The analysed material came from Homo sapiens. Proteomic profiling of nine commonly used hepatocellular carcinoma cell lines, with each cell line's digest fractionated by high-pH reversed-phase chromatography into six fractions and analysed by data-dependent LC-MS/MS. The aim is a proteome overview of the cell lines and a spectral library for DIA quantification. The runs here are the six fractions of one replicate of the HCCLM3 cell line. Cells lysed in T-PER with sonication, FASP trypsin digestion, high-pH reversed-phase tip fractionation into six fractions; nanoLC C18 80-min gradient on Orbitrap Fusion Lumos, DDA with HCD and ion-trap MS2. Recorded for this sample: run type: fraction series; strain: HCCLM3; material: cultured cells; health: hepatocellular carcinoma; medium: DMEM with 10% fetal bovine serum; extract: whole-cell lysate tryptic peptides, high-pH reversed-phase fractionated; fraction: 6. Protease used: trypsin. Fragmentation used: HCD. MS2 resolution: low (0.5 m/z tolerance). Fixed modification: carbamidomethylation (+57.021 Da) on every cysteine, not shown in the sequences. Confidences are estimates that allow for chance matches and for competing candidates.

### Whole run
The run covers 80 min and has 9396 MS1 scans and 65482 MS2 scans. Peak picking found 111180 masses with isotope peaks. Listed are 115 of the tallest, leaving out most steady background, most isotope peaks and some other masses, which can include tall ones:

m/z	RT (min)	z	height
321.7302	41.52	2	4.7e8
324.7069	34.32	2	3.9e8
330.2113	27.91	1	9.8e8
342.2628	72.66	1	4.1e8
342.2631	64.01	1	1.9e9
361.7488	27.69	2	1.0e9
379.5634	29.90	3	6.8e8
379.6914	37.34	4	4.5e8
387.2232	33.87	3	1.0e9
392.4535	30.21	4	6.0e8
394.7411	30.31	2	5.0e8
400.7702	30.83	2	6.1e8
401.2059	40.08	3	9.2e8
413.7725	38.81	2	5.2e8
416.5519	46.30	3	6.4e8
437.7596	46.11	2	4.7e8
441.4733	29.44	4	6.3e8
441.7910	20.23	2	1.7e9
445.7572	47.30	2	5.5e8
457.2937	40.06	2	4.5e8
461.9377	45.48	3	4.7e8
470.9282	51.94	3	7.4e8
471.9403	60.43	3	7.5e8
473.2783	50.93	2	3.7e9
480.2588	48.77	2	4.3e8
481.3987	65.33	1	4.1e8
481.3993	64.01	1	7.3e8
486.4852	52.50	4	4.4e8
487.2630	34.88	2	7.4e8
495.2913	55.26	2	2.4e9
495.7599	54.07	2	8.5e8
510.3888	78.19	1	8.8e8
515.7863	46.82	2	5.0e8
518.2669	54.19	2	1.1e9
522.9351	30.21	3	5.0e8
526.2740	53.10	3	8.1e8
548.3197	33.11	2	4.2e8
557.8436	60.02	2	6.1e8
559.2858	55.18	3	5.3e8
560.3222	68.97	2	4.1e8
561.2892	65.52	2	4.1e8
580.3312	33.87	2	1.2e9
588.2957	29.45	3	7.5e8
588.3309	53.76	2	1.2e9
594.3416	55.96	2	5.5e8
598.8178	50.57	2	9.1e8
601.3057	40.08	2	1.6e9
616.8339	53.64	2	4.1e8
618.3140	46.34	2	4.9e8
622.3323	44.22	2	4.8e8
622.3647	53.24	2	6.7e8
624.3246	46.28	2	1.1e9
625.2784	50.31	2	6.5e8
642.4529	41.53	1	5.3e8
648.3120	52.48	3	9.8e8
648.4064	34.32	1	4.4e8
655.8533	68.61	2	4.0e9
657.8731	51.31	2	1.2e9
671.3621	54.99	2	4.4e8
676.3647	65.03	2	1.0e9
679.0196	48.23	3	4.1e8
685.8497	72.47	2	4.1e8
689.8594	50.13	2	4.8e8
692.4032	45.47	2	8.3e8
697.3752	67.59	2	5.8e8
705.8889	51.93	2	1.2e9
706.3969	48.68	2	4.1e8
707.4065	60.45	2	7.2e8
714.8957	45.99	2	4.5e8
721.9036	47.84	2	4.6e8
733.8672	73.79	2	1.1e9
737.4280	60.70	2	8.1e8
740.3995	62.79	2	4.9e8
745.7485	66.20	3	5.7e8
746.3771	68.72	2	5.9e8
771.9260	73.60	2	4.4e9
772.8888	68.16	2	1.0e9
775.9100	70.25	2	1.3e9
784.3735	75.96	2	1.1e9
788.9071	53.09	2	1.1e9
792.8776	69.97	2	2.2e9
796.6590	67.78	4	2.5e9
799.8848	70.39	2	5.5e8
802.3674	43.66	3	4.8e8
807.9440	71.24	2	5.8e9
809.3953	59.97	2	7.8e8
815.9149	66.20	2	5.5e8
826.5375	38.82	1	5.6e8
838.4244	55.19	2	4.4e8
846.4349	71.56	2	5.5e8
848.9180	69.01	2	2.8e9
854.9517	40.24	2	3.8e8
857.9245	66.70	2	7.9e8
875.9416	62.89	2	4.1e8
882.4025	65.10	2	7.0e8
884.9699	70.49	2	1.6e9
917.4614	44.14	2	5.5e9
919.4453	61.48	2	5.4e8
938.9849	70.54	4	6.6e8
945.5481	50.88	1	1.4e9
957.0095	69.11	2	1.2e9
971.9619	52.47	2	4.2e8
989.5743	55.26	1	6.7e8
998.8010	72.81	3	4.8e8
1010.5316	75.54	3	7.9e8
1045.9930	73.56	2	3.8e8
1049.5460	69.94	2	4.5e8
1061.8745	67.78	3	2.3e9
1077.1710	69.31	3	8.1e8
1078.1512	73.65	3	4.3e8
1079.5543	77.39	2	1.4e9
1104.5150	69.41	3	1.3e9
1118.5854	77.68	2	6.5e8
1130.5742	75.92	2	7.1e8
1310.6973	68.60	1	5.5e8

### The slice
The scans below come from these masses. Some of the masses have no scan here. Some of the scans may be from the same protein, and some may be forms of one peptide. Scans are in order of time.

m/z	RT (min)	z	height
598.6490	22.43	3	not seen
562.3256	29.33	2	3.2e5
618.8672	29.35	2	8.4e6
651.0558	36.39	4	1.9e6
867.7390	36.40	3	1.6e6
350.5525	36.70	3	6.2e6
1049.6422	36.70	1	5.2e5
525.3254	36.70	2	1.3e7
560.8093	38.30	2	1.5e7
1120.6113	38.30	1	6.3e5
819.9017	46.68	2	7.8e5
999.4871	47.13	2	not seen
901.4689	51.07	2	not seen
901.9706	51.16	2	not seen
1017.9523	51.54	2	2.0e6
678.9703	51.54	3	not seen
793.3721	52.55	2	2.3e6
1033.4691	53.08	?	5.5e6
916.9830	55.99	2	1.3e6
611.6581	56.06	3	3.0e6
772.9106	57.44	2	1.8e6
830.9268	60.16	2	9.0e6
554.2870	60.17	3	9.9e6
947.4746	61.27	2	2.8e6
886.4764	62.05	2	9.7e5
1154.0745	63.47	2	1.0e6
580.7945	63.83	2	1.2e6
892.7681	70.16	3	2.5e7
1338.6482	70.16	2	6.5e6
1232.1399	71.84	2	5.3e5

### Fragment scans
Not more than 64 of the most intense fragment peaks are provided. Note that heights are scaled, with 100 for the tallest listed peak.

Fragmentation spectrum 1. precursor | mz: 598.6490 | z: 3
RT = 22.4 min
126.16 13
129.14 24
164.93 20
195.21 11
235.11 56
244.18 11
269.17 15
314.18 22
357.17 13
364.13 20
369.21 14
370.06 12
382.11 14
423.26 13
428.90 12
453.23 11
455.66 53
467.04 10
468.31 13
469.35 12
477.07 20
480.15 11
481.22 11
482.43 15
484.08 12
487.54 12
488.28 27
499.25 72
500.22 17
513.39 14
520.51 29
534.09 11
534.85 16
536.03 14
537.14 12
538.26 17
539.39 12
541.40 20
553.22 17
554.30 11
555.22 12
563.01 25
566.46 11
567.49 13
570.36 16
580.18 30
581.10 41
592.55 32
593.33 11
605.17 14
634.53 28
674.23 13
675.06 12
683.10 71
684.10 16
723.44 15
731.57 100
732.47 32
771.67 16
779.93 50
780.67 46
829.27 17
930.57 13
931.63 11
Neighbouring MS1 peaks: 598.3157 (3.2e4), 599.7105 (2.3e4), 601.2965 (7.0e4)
Ranked matches: unknown

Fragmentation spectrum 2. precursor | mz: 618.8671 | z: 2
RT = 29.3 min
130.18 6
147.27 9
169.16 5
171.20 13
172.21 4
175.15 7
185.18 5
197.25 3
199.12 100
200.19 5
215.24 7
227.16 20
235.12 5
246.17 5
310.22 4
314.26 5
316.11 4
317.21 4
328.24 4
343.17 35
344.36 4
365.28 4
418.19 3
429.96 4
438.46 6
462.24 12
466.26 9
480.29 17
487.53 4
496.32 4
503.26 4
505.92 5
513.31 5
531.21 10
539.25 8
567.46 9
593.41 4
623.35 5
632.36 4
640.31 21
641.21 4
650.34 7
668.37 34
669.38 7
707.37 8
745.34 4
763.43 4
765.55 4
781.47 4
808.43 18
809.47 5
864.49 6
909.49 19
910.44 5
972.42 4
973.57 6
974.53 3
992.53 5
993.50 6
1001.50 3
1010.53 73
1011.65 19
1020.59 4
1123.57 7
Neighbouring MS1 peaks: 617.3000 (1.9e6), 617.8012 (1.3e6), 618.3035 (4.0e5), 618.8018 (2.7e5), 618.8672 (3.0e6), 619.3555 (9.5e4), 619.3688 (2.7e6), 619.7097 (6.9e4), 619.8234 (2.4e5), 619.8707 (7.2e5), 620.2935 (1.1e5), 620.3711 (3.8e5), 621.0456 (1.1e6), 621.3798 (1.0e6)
Ranked matches: {"IITTTNLHPVK": 0.99}
From: Ankyrin repeat and MYND domain-containing protein 2 (ANKMY2, Q8IV38)
Fragment annotation:
147.27  y1
199.12  a2
227.16  b2
246.17  y2
310.22  b3-H2O
328.24  b3
343.17  y3
462.24  y4-H2O
480.29  y4
593.41  y5
707.37  y6
808.43  y7
809.47  y7 isotope
909.49  y8
910.44  y8 isotope
973.57  b9-H2O
992.53  y9-H2O
993.50  y9-NH3
1010.53  y9
1011.65  y9 isotope
1123.57  y10

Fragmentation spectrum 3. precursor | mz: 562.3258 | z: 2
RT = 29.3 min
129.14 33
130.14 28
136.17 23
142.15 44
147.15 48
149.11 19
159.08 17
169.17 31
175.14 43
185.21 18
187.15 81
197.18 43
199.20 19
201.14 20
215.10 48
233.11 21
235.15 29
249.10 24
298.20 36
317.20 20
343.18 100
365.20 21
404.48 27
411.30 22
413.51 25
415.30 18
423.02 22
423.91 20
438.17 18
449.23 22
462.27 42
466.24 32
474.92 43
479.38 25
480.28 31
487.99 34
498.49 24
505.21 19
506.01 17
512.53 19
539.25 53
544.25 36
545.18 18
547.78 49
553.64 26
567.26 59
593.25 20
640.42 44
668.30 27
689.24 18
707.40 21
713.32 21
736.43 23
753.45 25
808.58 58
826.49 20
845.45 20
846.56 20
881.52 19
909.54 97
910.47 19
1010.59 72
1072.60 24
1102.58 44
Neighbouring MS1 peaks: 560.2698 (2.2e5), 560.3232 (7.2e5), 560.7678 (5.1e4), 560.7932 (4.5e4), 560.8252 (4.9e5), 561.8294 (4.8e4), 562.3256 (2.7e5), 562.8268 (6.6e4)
Compared with scan 2, the neutral mass is about 113.08 Da lighter. The two peak together, so the shorter may have broken off the longer in the ion source. Shared peaks include that scan's y1, y3, y4, y5, y6, y7, y8 and y9. Moved by the same mass: that scan's b3 to 215.10 (b2 here).
Ranked matches: {"ITTTNLHPVK": 0.99}
From: Ankyrin repeat and MYND domain-containing protein 2 (ANKMY2, Q8IV38)
Fragment annotation:
129.14  y1-H2O
147.15  y1
187.15  a2
197.18  b2-H2O
215.10  b2
298.20  b3-H2O
343.18  y3
462.27  y4-H2O
480.28  y4
553.64  prec-H2O++
593.25  y5
707.40  y6
753.45  a7
808.58  y7
909.54  y8
910.47  y8 isotope
1010.59  y9

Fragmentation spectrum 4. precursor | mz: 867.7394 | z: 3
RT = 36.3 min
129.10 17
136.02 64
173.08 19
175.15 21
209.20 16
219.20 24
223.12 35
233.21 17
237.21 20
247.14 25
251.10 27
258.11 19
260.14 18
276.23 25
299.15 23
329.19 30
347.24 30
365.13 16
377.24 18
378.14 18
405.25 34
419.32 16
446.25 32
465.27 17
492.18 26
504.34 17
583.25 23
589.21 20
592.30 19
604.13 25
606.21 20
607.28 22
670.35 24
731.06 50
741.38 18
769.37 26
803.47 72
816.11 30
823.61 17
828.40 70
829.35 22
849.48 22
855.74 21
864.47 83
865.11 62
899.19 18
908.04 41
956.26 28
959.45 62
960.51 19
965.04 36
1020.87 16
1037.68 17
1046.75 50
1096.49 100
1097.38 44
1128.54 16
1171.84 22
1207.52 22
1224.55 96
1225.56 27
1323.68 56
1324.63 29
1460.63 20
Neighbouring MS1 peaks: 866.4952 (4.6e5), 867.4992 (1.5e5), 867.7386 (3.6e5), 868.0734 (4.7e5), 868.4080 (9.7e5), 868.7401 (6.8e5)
Ranked matches: {"AGMSYYNSPGLHVQHMGTSHGITR": 0.99}
From: Coiled-coil domain-containing protein 6 (CCDC6, Q16204)
Fragment annotation:
129.10  b2
136.02  Y immonium
175.15  y1
258.11  y2-H2O
260.14  b3
276.23  y2
329.19  b4-H2O
347.24  b4
446.25  y4
492.18  b5-H2O
583.25  y5
670.35  y6
731.06  y13++
769.37  b7-H2O
816.11  y15++
828.40  y8
829.35  y8 isotope
864.47  y16++
908.04  y17++
959.45  y9
960.51  y9 isotope
965.04  y18++
1037.68  y19-H2O++
1046.75  y19++
1096.49  y10
1097.38  y10 isotope
1128.54  y20++
1171.84  y21++
1207.52  y11-NH3
1224.55  y11
1225.56  y11 isotope
1323.68  y12
1324.63  y12 isotope
1460.63  y13

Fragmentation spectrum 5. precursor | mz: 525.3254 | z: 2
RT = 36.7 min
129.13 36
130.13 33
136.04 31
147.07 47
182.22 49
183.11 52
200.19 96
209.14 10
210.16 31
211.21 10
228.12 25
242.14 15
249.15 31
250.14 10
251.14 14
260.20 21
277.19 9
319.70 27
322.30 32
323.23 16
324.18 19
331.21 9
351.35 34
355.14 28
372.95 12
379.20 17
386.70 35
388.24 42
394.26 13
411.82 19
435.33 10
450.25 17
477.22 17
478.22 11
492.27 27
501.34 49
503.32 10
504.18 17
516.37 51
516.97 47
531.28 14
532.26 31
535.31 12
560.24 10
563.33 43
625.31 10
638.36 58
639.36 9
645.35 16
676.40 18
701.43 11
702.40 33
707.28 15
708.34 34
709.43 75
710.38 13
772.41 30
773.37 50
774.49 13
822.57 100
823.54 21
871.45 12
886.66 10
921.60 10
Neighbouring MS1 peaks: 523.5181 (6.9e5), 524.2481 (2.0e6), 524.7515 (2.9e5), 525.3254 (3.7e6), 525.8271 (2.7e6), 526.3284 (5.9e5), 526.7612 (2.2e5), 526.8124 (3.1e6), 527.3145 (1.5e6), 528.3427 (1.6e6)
Ranked matches: {"QVLAHLGALK": 0.99}
From: Queuosine 5'-phosphate N-glycosylase/hydrolase (QNG1, Q5T6V5)
Fragment annotation:
129.13  y1-H2O
147.07  y1
200.19  a2
210.16  b2-H2O
228.12  b2
242.14  y2-H2O
251.14  y5++
260.20  y2
319.70  y6++
324.18  b3-NH3
331.21  y3
388.24  y4
394.26  b4-H2O
411.82  y8++
501.34  y5
516.37  prec-H2O++
531.28  b5-H2O
638.36  y6
639.36  y6 isotope
645.35  b6-NH3
701.43  b7-H2O
709.43  y7
710.38  y7 isotope
772.41  b8-H2O
822.57  y8
823.54  y8 isotope
921.60  y9

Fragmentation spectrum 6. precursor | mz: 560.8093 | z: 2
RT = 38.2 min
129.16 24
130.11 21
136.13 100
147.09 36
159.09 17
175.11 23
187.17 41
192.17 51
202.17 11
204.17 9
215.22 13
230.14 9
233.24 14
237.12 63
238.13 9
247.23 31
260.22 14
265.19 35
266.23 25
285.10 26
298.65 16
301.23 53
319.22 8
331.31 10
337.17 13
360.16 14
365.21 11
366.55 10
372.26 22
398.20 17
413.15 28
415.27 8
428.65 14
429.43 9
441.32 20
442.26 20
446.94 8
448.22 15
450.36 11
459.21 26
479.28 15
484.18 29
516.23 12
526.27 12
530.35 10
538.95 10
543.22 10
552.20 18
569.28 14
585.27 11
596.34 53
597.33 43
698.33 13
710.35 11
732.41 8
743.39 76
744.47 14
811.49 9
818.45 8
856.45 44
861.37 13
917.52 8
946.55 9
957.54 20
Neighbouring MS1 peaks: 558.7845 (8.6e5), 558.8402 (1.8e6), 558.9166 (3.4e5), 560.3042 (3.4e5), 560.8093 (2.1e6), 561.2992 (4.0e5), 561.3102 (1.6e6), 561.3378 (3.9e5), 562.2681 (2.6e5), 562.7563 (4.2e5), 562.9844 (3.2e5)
Ranked matches: {"YTIFHQALK": 0.99}
From: Small ribosomal subunit protein uS7m (MRPS7, Q9Y2R9)
Fragment annotation:
129.16  y1-H2O
147.09  y1
230.14  y4++
237.12  a2
260.22  y2
265.19  b2
298.65  y5++
331.31  y3
360.16  b3-H2O
372.26  y6++
442.26  y4-NH3
459.21  y4
596.34  y5
743.39  y6
744.47  y6 isotope
856.45  y7
861.37  b7
957.54  y8

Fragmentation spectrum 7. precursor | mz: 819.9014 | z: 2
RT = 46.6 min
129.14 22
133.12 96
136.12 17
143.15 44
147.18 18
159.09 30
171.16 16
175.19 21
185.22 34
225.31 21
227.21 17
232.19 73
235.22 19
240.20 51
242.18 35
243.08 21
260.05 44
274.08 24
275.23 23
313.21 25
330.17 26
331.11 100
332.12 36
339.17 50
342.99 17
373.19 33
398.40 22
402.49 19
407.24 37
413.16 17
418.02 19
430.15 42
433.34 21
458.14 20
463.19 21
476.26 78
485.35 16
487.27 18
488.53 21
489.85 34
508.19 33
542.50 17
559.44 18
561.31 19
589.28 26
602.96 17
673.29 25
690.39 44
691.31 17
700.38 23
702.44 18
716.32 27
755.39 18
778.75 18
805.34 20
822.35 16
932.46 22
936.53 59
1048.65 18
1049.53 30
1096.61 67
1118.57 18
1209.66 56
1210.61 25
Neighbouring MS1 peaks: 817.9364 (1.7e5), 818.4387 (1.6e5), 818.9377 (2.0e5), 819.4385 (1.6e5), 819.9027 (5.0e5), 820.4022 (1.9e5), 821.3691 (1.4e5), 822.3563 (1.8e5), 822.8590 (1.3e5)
Ranked matches: {"GICVICMDTISNKK": 0.99}
From: E3 ubiquitin-protein ligase DTX3L (DTX3L, Q8TDB6)
Fragment annotation:
129.14  y1-H2O
143.15  a2
147.18  y1
171.16  b2
313.21  b3-H2O
331.11  b3
430.15  b4
476.26  y4
589.28  y5
673.29  y6-NH3
690.39  y6
691.31  y6 isotope
805.34  y7
936.53  y8
1096.61  y9
1209.66  y10
1210.61  y10 isotope

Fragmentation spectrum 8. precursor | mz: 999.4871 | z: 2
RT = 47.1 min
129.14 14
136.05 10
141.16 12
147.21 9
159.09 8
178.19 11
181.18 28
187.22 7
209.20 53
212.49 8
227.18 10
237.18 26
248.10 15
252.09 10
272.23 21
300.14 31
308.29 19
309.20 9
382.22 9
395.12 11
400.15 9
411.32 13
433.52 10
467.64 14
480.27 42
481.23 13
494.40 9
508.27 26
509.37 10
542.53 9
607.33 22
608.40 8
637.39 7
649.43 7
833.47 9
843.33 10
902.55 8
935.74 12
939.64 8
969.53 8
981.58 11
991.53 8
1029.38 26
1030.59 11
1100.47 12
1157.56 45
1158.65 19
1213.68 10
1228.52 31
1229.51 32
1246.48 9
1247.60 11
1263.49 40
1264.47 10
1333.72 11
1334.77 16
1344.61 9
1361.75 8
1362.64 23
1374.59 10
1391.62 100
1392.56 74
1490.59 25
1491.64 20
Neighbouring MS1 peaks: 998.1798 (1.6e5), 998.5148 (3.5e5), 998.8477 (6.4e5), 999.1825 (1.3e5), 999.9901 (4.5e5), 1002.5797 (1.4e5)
Ranked matches: no confident match

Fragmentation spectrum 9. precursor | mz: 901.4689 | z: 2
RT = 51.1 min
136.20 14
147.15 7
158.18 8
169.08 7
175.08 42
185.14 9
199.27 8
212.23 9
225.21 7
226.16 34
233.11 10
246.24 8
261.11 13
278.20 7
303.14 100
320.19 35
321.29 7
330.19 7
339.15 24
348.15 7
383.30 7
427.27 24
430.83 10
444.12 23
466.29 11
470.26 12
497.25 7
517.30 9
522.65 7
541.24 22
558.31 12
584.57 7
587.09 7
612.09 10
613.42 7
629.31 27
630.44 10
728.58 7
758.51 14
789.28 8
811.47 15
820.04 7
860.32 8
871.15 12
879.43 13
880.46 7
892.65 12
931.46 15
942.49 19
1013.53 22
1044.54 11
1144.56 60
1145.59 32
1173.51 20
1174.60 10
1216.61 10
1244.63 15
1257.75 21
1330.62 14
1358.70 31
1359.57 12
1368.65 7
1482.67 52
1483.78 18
Ranked matches: {"YRPQIMAALEANPTAR": 0.99}
From: Plexin-D1 (PLXND1, Q9Y4D7)
Fragment annotation:
158.18  y1-NH3
175.08  y1
246.24  y2
303.14  b2-NH3
320.19  b2
330.19  y3-NH3
427.27  y4-NH3 or y8-H2O++
444.12  y4
466.29  b8++
517.30  a4
541.24  y5-NH3
558.31  y5
629.31  y6
630.44  y6 isotope
728.58  b13++
758.51  y7
789.28  b6
820.04  y15++
860.32  b7
892.65  prec-H2O++
931.46  b8
942.49  y9
1013.53  y10
1044.54  b9
1144.56  y11
1145.59  y11 isotope
1173.51  b10
1174.60  b10 isotope
1216.61  a11
1244.63  b11
1257.75  y12
1358.70  b12
1359.57  b12 isotope
1368.65  y13-NH3
1482.67  y14
1483.78  y14 isotope

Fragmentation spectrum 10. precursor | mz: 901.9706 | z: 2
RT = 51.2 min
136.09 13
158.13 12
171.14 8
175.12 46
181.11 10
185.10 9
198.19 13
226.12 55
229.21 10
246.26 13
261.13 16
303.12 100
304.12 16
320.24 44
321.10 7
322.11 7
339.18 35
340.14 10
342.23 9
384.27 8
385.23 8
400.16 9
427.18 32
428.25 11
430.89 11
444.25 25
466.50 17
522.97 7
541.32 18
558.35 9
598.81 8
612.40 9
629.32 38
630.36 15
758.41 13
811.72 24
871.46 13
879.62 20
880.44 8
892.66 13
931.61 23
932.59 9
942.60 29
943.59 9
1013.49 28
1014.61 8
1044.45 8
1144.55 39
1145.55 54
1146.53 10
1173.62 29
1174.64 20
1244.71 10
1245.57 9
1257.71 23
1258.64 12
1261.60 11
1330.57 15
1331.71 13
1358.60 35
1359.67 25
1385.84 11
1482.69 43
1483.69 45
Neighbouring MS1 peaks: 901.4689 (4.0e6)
Ranked matches: {"YRPQIMAALEANPTAR isolated at M+1": 0.99}
From: Plexin-D1 (PLXND1, Q9Y4D7)
Fragment annotation:
158.13  y1-NH3
175.12  y1
229.21  y2-NH3
246.26  y2
303.12  b2-NH3
320.24  b2
400.16  b3-NH3
444.25  y4
522.97  b9++
541.32  y5-NH3
558.35  y5
612.40  y6-NH3
629.32  y6
758.41  y7
871.46  y8
892.66  prec-H2O++
931.61  b8
932.59  b8 isotope
942.60  y9
943.59  y9 isotope
1013.49  y10
1014.61  y10 isotope
1044.45  b9
1144.55  y11
1173.62  b10
1174.64  b10 isotope
1244.71  b11
1245.57  b11 isotope
1257.71  y12
1258.64  y12 isotope
1358.60  b12
1359.67  b12 isotope
1385.84  y13
1482.69  y14
1483.69  y14 isotope

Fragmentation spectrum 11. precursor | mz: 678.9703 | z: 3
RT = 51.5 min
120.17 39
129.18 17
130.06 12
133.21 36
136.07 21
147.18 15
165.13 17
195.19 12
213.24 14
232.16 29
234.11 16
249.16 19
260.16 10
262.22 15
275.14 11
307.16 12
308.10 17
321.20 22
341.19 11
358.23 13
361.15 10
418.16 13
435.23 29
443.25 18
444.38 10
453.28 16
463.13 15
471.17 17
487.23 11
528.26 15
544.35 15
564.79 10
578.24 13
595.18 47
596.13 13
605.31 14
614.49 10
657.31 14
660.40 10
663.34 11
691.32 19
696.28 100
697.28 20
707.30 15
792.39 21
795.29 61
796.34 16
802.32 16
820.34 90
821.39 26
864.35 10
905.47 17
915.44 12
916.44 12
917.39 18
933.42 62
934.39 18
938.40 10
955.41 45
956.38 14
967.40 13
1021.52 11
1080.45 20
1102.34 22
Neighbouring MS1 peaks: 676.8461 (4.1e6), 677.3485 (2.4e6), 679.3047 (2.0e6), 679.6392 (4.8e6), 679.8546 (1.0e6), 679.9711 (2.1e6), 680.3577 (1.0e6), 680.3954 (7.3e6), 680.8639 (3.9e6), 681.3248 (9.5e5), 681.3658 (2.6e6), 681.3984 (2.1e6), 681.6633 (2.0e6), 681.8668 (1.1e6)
Ranked matches: {"LYGHGYEIFCVTCNSSK": 0.99}
From: Elongator complex protein 2 (ELP2, Q6IA86)
Fragment annotation:
120.17  F immonium
136.07  Y immonium
147.18  y1
234.11  y2
249.16  a2
321.20  y3
418.16  y4-NH3
435.23  y4
443.25  a4
471.17  b4
528.26  b5
578.24  y5-NH3
595.18  y5
596.13  y5 isotope
663.34  a6
691.32  b6
696.28  y6
697.28  y6 isotope
795.29  y7
796.34  y7 isotope
802.32  b7-H2O
820.34  b7
821.39  b7 isotope
915.44  b8-H2O
933.42  b8
934.39  b8 isotope
955.41  y8
956.38  y8 isotope
1080.45  b9

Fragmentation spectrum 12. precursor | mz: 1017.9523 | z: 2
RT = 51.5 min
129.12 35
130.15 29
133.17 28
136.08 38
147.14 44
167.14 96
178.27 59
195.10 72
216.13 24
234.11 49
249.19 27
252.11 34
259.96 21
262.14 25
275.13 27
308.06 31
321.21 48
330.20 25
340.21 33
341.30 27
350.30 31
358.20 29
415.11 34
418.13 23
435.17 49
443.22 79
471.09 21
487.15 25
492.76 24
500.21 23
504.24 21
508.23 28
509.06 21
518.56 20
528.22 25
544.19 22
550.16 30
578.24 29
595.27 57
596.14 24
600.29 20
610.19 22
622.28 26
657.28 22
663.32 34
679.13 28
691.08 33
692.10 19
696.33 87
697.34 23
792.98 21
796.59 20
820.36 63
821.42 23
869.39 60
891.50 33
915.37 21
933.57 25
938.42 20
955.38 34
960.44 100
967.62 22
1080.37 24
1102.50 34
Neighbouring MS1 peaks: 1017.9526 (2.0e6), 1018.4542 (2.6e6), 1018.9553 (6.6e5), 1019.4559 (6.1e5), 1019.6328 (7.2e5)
The same neutral mass as scan 11, at another charge and at about the same time. The peaks in common include that scan's b8, y1, y2, y3, y4, y5, y6 and y8.
Ranked matches: {"LYGHGYEIFCVTCNSSK": 0.99}
From: Elongator complex protein 2 (ELP2, Q6IA86)
Fragment annotation:
129.12  y1-H2O
136.08  Y immonium
147.14  y1
216.13  y2-H2O
234.11  y2
249.19  a2
321.21  y3
418.13  y4-NH3
435.17  y4
443.22  a4
500.21  a5
528.22  b5
578.24  y5-NH3
595.27  y5
596.14  y5 isotope
663.32  a6
696.33  y6
697.34  y6 isotope
820.36  b7
821.42  b7 isotope
915.37  b8-H2O
933.57  b8
938.42  y8-NH3
955.38  y8
1102.50  y9

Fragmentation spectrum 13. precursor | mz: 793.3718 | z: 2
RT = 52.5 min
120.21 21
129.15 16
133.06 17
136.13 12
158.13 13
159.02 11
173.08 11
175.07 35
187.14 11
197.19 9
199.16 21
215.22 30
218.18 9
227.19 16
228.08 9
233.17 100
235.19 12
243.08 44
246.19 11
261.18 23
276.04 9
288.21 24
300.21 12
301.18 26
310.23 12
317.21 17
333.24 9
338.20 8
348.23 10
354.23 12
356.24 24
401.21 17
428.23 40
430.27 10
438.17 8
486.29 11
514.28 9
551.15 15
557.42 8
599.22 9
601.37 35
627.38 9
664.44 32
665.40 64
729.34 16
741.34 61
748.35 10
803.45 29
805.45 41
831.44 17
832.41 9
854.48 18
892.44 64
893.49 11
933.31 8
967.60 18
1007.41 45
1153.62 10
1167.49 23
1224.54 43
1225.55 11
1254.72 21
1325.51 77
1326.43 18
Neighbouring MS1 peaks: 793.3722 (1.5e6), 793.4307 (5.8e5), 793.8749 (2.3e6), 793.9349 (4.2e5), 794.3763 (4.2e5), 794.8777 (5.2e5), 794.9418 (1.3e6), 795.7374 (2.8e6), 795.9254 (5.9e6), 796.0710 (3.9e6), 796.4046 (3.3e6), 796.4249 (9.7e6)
Ranked matches: {"FITGCDSGFGNLAAR": 0.99}
From: Dehydrogenase/reductase SDR family member 9 (DHRS9, Q9BPW9)
Fragment annotation:
158.13  y1-NH3
175.07  y1
233.17  a2
243.08  b2-H2O
246.19  y2
261.18  b2
300.21  y3-NH3
317.21  y3
401.21  b4-H2O
430.27  y4
551.15  a5
601.37  y6
748.35  y7
805.45  y8
892.44  y9
893.49  y9 isotope
1007.41  y10
1167.49  y11
1224.54  y12
1225.55  y12 isotope
1325.51  y13
1326.43  y13 isotope

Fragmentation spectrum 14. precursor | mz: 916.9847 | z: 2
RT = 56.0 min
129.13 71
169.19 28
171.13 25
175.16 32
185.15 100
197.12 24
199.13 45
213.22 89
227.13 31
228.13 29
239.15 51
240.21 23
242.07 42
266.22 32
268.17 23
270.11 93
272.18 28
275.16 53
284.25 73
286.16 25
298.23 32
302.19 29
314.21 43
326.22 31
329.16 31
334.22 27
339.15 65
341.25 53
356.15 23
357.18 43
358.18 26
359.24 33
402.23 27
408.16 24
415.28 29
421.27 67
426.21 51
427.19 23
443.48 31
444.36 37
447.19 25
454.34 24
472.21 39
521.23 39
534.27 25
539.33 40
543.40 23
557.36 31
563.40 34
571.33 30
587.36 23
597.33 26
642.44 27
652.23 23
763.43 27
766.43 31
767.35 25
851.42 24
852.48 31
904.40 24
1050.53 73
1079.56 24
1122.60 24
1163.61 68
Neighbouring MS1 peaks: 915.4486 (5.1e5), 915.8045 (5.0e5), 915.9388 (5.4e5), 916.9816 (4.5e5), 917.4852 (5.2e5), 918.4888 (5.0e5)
Ranked matches: {"VLGVSDVITWNDIHHK": 0.98}
From: E3 ubiquitin-protein ligase DTX3L (DTX3L, Q8TDB6)
Fragment annotation:
129.13  y1-H2O
185.15  a2
213.22  b2
242.07  a3
266.22  y2-H2O
270.11  b3
284.25  y2
341.25  a4
421.27  y3
534.27  y4
543.40  a6
571.33  b6
642.44  a7
763.43  y6
1050.53  y8
1163.61  y9

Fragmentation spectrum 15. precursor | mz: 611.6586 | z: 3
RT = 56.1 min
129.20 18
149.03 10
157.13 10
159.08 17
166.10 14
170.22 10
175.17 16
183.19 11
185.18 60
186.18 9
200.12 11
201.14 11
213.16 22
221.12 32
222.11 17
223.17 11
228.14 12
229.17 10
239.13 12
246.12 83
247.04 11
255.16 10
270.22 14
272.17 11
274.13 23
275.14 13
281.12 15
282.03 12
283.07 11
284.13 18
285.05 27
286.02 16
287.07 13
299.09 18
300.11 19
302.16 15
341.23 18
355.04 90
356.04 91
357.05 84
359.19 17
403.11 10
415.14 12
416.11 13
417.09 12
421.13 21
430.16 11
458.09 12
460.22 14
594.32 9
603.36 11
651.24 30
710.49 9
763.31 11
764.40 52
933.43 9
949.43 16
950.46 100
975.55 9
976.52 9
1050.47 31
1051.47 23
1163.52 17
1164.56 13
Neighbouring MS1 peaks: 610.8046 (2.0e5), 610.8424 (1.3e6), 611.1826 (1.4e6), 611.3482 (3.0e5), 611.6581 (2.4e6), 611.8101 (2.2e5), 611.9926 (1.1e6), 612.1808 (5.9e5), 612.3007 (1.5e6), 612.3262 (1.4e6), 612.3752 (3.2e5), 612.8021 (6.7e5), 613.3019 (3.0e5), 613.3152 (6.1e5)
The same neutral mass as scan 14, in a different charge state and at about the same time. The peaks in common include that scan's b2, b3, y2, y3, y6, y8 and y9.
Ranked matches: {"VLGVSDVITWNDIHHK": 0.90}
From: E3 ubiquitin-protein ligase DTX3L (DTX3L, Q8TDB6)
Fragment annotation:
159.08  W immonium
185.18  a2
213.16  b2
270.22  b3
284.13  y2
341.23  a4
421.13  y3
460.22  y11+++
763.31  y6
949.43  y7
1050.47  y8
1051.47  y8 isotope
1163.52  y9
1164.56  y9 isotope

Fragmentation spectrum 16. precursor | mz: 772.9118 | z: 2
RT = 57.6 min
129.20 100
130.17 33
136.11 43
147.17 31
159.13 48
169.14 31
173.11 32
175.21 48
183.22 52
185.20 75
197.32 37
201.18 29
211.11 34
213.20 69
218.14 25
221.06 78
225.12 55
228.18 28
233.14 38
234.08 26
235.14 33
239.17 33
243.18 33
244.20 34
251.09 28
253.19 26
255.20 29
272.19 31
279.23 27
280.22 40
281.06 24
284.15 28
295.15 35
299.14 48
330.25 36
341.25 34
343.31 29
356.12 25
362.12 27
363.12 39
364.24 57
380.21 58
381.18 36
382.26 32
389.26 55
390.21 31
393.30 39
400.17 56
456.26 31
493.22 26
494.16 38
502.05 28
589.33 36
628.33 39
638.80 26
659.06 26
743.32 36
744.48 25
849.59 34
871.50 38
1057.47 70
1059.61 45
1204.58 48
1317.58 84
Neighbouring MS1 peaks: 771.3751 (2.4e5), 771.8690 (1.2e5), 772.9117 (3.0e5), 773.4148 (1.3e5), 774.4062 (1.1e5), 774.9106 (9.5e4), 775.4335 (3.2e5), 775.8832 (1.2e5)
Ranked matches: {"KVLFWQDLDQPR": 0.99}
From: Low-density lipoprotein receptor-related protein 5 (LRP5, O75197)
Fragment annotation:
159.13  W immonium
175.21  y1
211.11  b2-NH3
228.18  b2
255.20  y2-NH3
272.19  y2
341.25  b3
400.17  y3
628.33  y5
743.32  y6
871.50  y7
1057.47  y8
1204.58  y9
1317.58  y10

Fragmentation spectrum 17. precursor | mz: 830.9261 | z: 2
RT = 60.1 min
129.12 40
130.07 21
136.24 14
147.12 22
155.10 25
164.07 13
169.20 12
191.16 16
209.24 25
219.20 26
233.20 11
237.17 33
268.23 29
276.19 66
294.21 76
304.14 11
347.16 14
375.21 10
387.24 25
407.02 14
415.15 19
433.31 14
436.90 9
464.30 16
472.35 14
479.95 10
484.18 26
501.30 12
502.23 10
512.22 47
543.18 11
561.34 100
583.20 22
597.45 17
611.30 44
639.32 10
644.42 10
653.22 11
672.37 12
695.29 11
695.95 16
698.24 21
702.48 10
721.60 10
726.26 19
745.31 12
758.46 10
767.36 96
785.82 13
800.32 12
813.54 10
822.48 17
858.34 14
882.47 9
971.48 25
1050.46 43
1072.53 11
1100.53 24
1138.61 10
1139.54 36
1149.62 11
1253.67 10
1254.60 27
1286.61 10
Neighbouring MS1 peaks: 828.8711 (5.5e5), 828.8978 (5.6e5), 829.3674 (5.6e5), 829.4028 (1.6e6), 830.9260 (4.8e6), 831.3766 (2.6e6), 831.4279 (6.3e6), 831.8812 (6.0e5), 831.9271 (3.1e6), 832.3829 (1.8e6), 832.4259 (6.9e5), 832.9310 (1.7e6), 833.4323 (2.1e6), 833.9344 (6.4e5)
Ranked matches: {"AFGVHVSCIEPGLFK": 0.99}
From: Dehydrogenase/reductase SDR family member 9 (DHRS9, Q9BPW9)
Fragment annotation:
129.12  y1-H2O
147.12  y1
191.16  a2
219.20  b2
276.19  b3 or y2-H2O
294.21  y2
347.16  a4
375.21  b4
464.30  y4
484.18  a5
512.22  b5
561.34  y5
611.30  b6
672.37  y6-H2O
698.24  b7
858.34  b8
971.48  b9
1050.46  y9
1072.53  a10
1100.53  b10
1149.62  y10
1254.60  b12
1286.61  y11

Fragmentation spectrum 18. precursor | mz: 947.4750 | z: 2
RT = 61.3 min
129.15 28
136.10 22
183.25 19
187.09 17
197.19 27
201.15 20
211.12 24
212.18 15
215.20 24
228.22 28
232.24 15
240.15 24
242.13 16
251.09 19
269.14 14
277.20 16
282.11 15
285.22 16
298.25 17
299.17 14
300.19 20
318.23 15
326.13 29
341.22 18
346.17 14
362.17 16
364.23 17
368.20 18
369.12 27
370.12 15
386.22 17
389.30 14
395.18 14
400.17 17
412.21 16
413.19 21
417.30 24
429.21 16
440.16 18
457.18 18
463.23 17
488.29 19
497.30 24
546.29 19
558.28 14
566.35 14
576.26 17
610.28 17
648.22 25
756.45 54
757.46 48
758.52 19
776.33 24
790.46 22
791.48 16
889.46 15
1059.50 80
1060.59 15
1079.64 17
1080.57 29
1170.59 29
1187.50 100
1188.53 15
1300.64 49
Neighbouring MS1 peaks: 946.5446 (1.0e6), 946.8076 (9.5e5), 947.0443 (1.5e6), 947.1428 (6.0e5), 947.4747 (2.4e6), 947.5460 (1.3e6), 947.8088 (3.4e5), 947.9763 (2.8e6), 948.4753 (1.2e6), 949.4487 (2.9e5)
Ranked matches: {"LTESYIQLGLQCAGGAGR": 0.99}
From: Plexin-D1 (PLXND1, Q9Y4D7)
Fragment annotation:
136.10  Y immonium
187.09  a2
197.19  b2-H2O
215.20  b2
232.24  y2
285.22  y3-H2O
326.13  b3-H2O
400.17  y5-NH3
413.19  b4-H2O
417.30  y5
488.29  y6
566.35  a5
576.26  b5-H2O
648.22  y7
776.33  y8
889.46  y9
1059.50  y11
1060.59  y11 isotope
1170.59  y12-NH3
1187.50  y12
1188.53  y12 isotope
1300.64  y13

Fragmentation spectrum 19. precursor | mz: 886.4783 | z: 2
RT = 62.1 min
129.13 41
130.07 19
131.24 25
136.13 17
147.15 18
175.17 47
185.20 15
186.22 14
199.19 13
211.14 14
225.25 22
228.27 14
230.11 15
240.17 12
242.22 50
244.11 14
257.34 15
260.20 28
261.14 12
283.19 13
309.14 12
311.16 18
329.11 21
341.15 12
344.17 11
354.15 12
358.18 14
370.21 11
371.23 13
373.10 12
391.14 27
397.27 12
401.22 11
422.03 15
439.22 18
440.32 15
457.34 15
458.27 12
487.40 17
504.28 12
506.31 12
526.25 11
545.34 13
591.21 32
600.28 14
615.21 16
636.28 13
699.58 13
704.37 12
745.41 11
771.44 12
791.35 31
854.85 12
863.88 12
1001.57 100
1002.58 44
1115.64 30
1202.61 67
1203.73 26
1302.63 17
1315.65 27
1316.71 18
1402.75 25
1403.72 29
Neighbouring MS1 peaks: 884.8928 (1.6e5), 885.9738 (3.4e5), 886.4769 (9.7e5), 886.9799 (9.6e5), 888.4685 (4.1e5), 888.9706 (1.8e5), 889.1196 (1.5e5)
Ranked matches: {"IQQSLSNPLSISLTDR": 0.99}
From: Outer kinetochore KNL1 complex subunit KNL1 (KNL1, Q8NG31)
Fragment annotation:
175.17  y1
225.25  b2-NH3
242.22  b2
370.21  b3
373.10  y3-H2O
391.14  y3
439.22  b4-H2O
457.34  b4
504.28  y4
591.21  y5
704.37  y6
771.44  b7
791.35  y7
1001.57  y9
1002.58  y9 isotope
1115.64  y10
1202.61  y11
1203.73  y11 isotope
1315.65  y12
1316.71  y12 isotope
1402.75  y13

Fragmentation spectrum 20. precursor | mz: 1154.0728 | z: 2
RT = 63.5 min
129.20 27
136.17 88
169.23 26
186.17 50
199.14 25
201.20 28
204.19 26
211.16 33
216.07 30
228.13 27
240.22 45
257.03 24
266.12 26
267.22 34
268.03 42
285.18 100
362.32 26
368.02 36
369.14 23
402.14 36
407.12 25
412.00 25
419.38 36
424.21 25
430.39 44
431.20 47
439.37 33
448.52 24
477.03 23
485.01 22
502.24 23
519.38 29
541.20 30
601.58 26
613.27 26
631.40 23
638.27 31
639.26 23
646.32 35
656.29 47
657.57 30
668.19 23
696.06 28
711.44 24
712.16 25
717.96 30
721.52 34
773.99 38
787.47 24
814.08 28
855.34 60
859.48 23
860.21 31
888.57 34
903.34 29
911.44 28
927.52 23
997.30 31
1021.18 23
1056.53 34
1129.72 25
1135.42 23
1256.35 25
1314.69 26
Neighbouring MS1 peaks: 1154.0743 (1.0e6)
Ranked matches: {"QGVYVTSPLVNNFTMHSDLGK": 0.90}
From: Vacuolar protein sorting-associated protein 37A (VPS37A, Q8NEZ2)
Fragment annotation:
129.20  y1-H2O
136.17  Y immonium
169.23  b2-NH3
186.17  b2
204.19  y2
257.03  a3
267.22  b3-H2O
285.18  b3
430.39  b4-H2O
431.20  b4-NH3
502.24  y5-NH3
519.38  y5 or a5
631.40  b6-NH3
656.29  y6
787.47  y7
888.57  y8
927.52  b9-H2O

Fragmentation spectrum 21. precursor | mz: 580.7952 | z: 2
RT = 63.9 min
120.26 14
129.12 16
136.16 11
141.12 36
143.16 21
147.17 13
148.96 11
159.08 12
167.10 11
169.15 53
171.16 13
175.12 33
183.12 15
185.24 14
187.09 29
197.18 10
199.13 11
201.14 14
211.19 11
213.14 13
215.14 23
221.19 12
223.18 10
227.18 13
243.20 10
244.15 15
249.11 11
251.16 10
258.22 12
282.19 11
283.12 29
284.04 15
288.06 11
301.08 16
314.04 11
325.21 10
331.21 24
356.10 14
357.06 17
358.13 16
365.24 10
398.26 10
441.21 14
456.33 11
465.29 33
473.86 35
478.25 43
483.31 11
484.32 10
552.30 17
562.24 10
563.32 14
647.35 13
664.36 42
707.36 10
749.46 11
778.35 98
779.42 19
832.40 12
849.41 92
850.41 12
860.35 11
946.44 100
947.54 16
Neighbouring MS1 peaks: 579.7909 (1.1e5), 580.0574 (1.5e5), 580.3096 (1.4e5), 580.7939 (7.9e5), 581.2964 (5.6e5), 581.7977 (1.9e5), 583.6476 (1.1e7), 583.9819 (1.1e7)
Ranked matches: {"VDPANWFGVR": 0.99}
From: Piezo-type mechanosensitive ion channel component 1 (PIEZO1, Q92508)
Fragment annotation:
159.08  W immonium
175.12  y1
187.09  a2
215.14  b2
331.21  y3
365.24  b4-H2O
473.86  y8++
478.25  y4
647.35  y5-NH3
664.36  y5
778.35  y6
779.42  y6 isotope
832.40  y7-NH3
849.41  y7
850.41  y7 isotope
946.44  y8
947.54  y8 isotope

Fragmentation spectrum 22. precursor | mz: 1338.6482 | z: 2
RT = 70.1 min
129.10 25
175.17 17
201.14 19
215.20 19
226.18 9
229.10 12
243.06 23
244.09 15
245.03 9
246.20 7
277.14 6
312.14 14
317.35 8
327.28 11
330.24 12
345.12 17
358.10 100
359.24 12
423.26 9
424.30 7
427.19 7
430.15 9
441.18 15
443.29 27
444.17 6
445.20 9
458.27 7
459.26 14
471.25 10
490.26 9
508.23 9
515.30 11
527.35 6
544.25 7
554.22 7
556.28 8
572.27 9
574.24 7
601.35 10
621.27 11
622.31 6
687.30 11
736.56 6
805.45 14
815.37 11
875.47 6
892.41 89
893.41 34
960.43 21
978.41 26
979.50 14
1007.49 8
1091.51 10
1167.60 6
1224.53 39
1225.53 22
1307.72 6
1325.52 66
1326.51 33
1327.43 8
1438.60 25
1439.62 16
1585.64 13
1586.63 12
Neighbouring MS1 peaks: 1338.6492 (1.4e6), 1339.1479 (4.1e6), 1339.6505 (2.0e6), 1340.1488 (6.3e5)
Compared with scan 13, the neutral mass is about 1090.55 Da heavier. Recurring here: scan 13's y4, y6, y8, y9, y10, y11, y12 and y13.
Ranked matches: {"IEDITDKYIFITGCDSGFGNLAAR": 0.99}
From: Dehydrogenase/reductase SDR family member 9 (DHRS9, Q9BPW9)
Fragment annotation:
175.17  y1
215.20  a2
229.10  y2-NH3
243.06  b2
330.24  a3
358.10  b3
359.24  b3 isotope
430.15  y4
443.29  a4
471.25  b4
527.35  y5-NH3
554.22  b5-H2O
572.27  b5
601.35  y6
687.30  b6
805.45  y8
815.37  b7
875.47  y9-NH3
892.41  y9
893.41  y9 isotope
960.43  b8-H2O
978.41  b8
979.50  b8 isotope
1007.49  y10
1091.51  b9
1167.60  y11
1224.53  y12
1225.53  y12 isotope
1307.72  y13-H2O
1325.52  y13
1326.51  y13 isotope
1438.60  y14
1439.62  y14 isotope
1585.64  y15
1586.63  y15 isotope

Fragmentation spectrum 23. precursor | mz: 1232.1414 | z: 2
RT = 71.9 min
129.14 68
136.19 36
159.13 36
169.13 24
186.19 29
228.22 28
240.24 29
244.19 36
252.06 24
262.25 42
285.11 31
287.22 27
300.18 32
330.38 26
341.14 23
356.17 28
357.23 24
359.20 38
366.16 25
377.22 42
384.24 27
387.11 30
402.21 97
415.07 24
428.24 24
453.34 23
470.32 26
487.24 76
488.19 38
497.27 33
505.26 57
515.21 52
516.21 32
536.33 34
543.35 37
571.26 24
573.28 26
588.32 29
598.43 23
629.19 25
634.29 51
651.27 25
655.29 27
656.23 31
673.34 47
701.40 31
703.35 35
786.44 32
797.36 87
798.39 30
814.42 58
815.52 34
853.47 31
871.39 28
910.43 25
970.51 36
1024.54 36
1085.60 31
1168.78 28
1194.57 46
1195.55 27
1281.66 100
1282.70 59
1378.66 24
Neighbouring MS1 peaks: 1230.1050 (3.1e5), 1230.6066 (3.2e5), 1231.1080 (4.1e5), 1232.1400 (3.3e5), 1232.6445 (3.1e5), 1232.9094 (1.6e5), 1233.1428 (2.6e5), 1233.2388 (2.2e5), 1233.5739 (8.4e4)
Ranked matches: {"KGTDLWLGVDALGLNIYEKDDK": 0.99}
From: Ezrin (EZR, P15311)
Fragment annotation:
129.14  y1-H2O
136.19  Y immonium
159.13  W immonium
169.13  b2-NH3
186.19  b2
262.25  y2
287.22  b3
377.22  y3
384.24  b4-H2O
402.21  b4
487.24  a5 or y4-H2O
497.27  b5-H2O
505.26  y4
515.21  b5
634.29  y5
673.34  a6
701.40  b6
786.44  a7
797.36  y6
798.39  y6 isotope
814.42  b7
815.52  b7 isotope
853.47  b8-H2O
871.39  b8
910.43  y7
970.51  b9
1024.54  y8
1085.60  b10
1194.57  y10
1195.55  y10 isotope
1378.66  y12

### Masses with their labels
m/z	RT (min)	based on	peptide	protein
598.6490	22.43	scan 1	unassigned	-
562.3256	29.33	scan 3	ITTTNLHPVK	ANKMY2
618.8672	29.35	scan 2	IITTTNLHPVK	ANKMY2
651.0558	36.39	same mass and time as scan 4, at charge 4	AGMSYYNSPGLHVQHMGTSHGITR	CCDC6
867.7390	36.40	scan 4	AGMSYYNSPGLHVQHMGTSHGITR	CCDC6
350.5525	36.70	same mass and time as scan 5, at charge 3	QVLAHLGALK	QNG1
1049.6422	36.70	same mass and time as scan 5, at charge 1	QVLAHLGALK	QNG1
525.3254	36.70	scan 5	QVLAHLGALK	QNG1
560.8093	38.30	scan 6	YTIFHQALK	MRPS7
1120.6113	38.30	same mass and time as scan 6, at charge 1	YTIFHQALK	MRPS7
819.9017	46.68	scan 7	GICVICMDTISNKK	DTX3L
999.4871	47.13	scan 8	unassigned	-
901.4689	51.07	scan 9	YRPQIMAALEANPTAR	PLXND1
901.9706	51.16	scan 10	YRPQIMAALEANPTAR isolated at M+1	PLXND1
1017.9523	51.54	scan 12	LYGHGYEIFCVTCNSSK	ELP2
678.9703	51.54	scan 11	LYGHGYEIFCVTCNSSK	ELP2
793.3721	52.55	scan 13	FITGCDSGFGNLAAR	DHRS9
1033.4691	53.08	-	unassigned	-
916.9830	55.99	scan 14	VLGVSDVITWNDIHHK	DTX3L
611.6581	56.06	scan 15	VLGVSDVITWNDIHHK	DTX3L
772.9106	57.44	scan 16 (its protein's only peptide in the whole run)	KVLFWQDLDQPR	LRP5 (rests on one peptide)
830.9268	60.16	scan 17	AFGVHVSCIEPGLFK	DHRS9
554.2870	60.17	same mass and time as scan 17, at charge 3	AFGVHVSCIEPGLFK	DHRS9
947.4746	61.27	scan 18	LTESYIQLGLQCAGGAGR	PLXND1
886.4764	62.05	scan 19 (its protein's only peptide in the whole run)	IQQSLSNPLSISLTDR	KNL1 (rests on one peptide)
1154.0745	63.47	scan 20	QGVYVTSPLVNNFTMHSDLGK	VPS37A
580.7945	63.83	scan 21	VDPANWFGVR	PIEZO1
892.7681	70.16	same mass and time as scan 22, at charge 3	IEDITDKYIFITGCDSGFGNLAAR	DHRS9
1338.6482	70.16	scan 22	IEDITDKYIFITGCDSGFGNLAAR	DHRS9
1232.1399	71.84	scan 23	KGTDLWLGVDALGLNIYEKDDK	EZR

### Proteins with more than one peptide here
- Scans 2 and 3: 2 peptides of Ankyrin repeat and MYND domain-containing protein 2 (ANKMY2, Q8IV38). These scans cover residues 167-177 of its 441 residues.
- Scans 7, 14 and 15: 2 peptides of E3 ubiquitin-protein ligase DTX3L (DTX3L, Q8TDB6). These scans cover residues 559-572 and 694-709 of its 740 residues.
- Scans 9, 10 and 18: 2 peptides of Plexin-D1 (PLXND1, Q9Y4D7). These scans cover residues 334-351 and 1884-1899 of its 1925 residues.
- Scans 13, 17 and 22: 3 peptides of Dehydrogenase/reductase SDR family member 9 (DHRS9, Q9BPW9). These scans cover residues 24-47 and 196-210 of its 319 residues.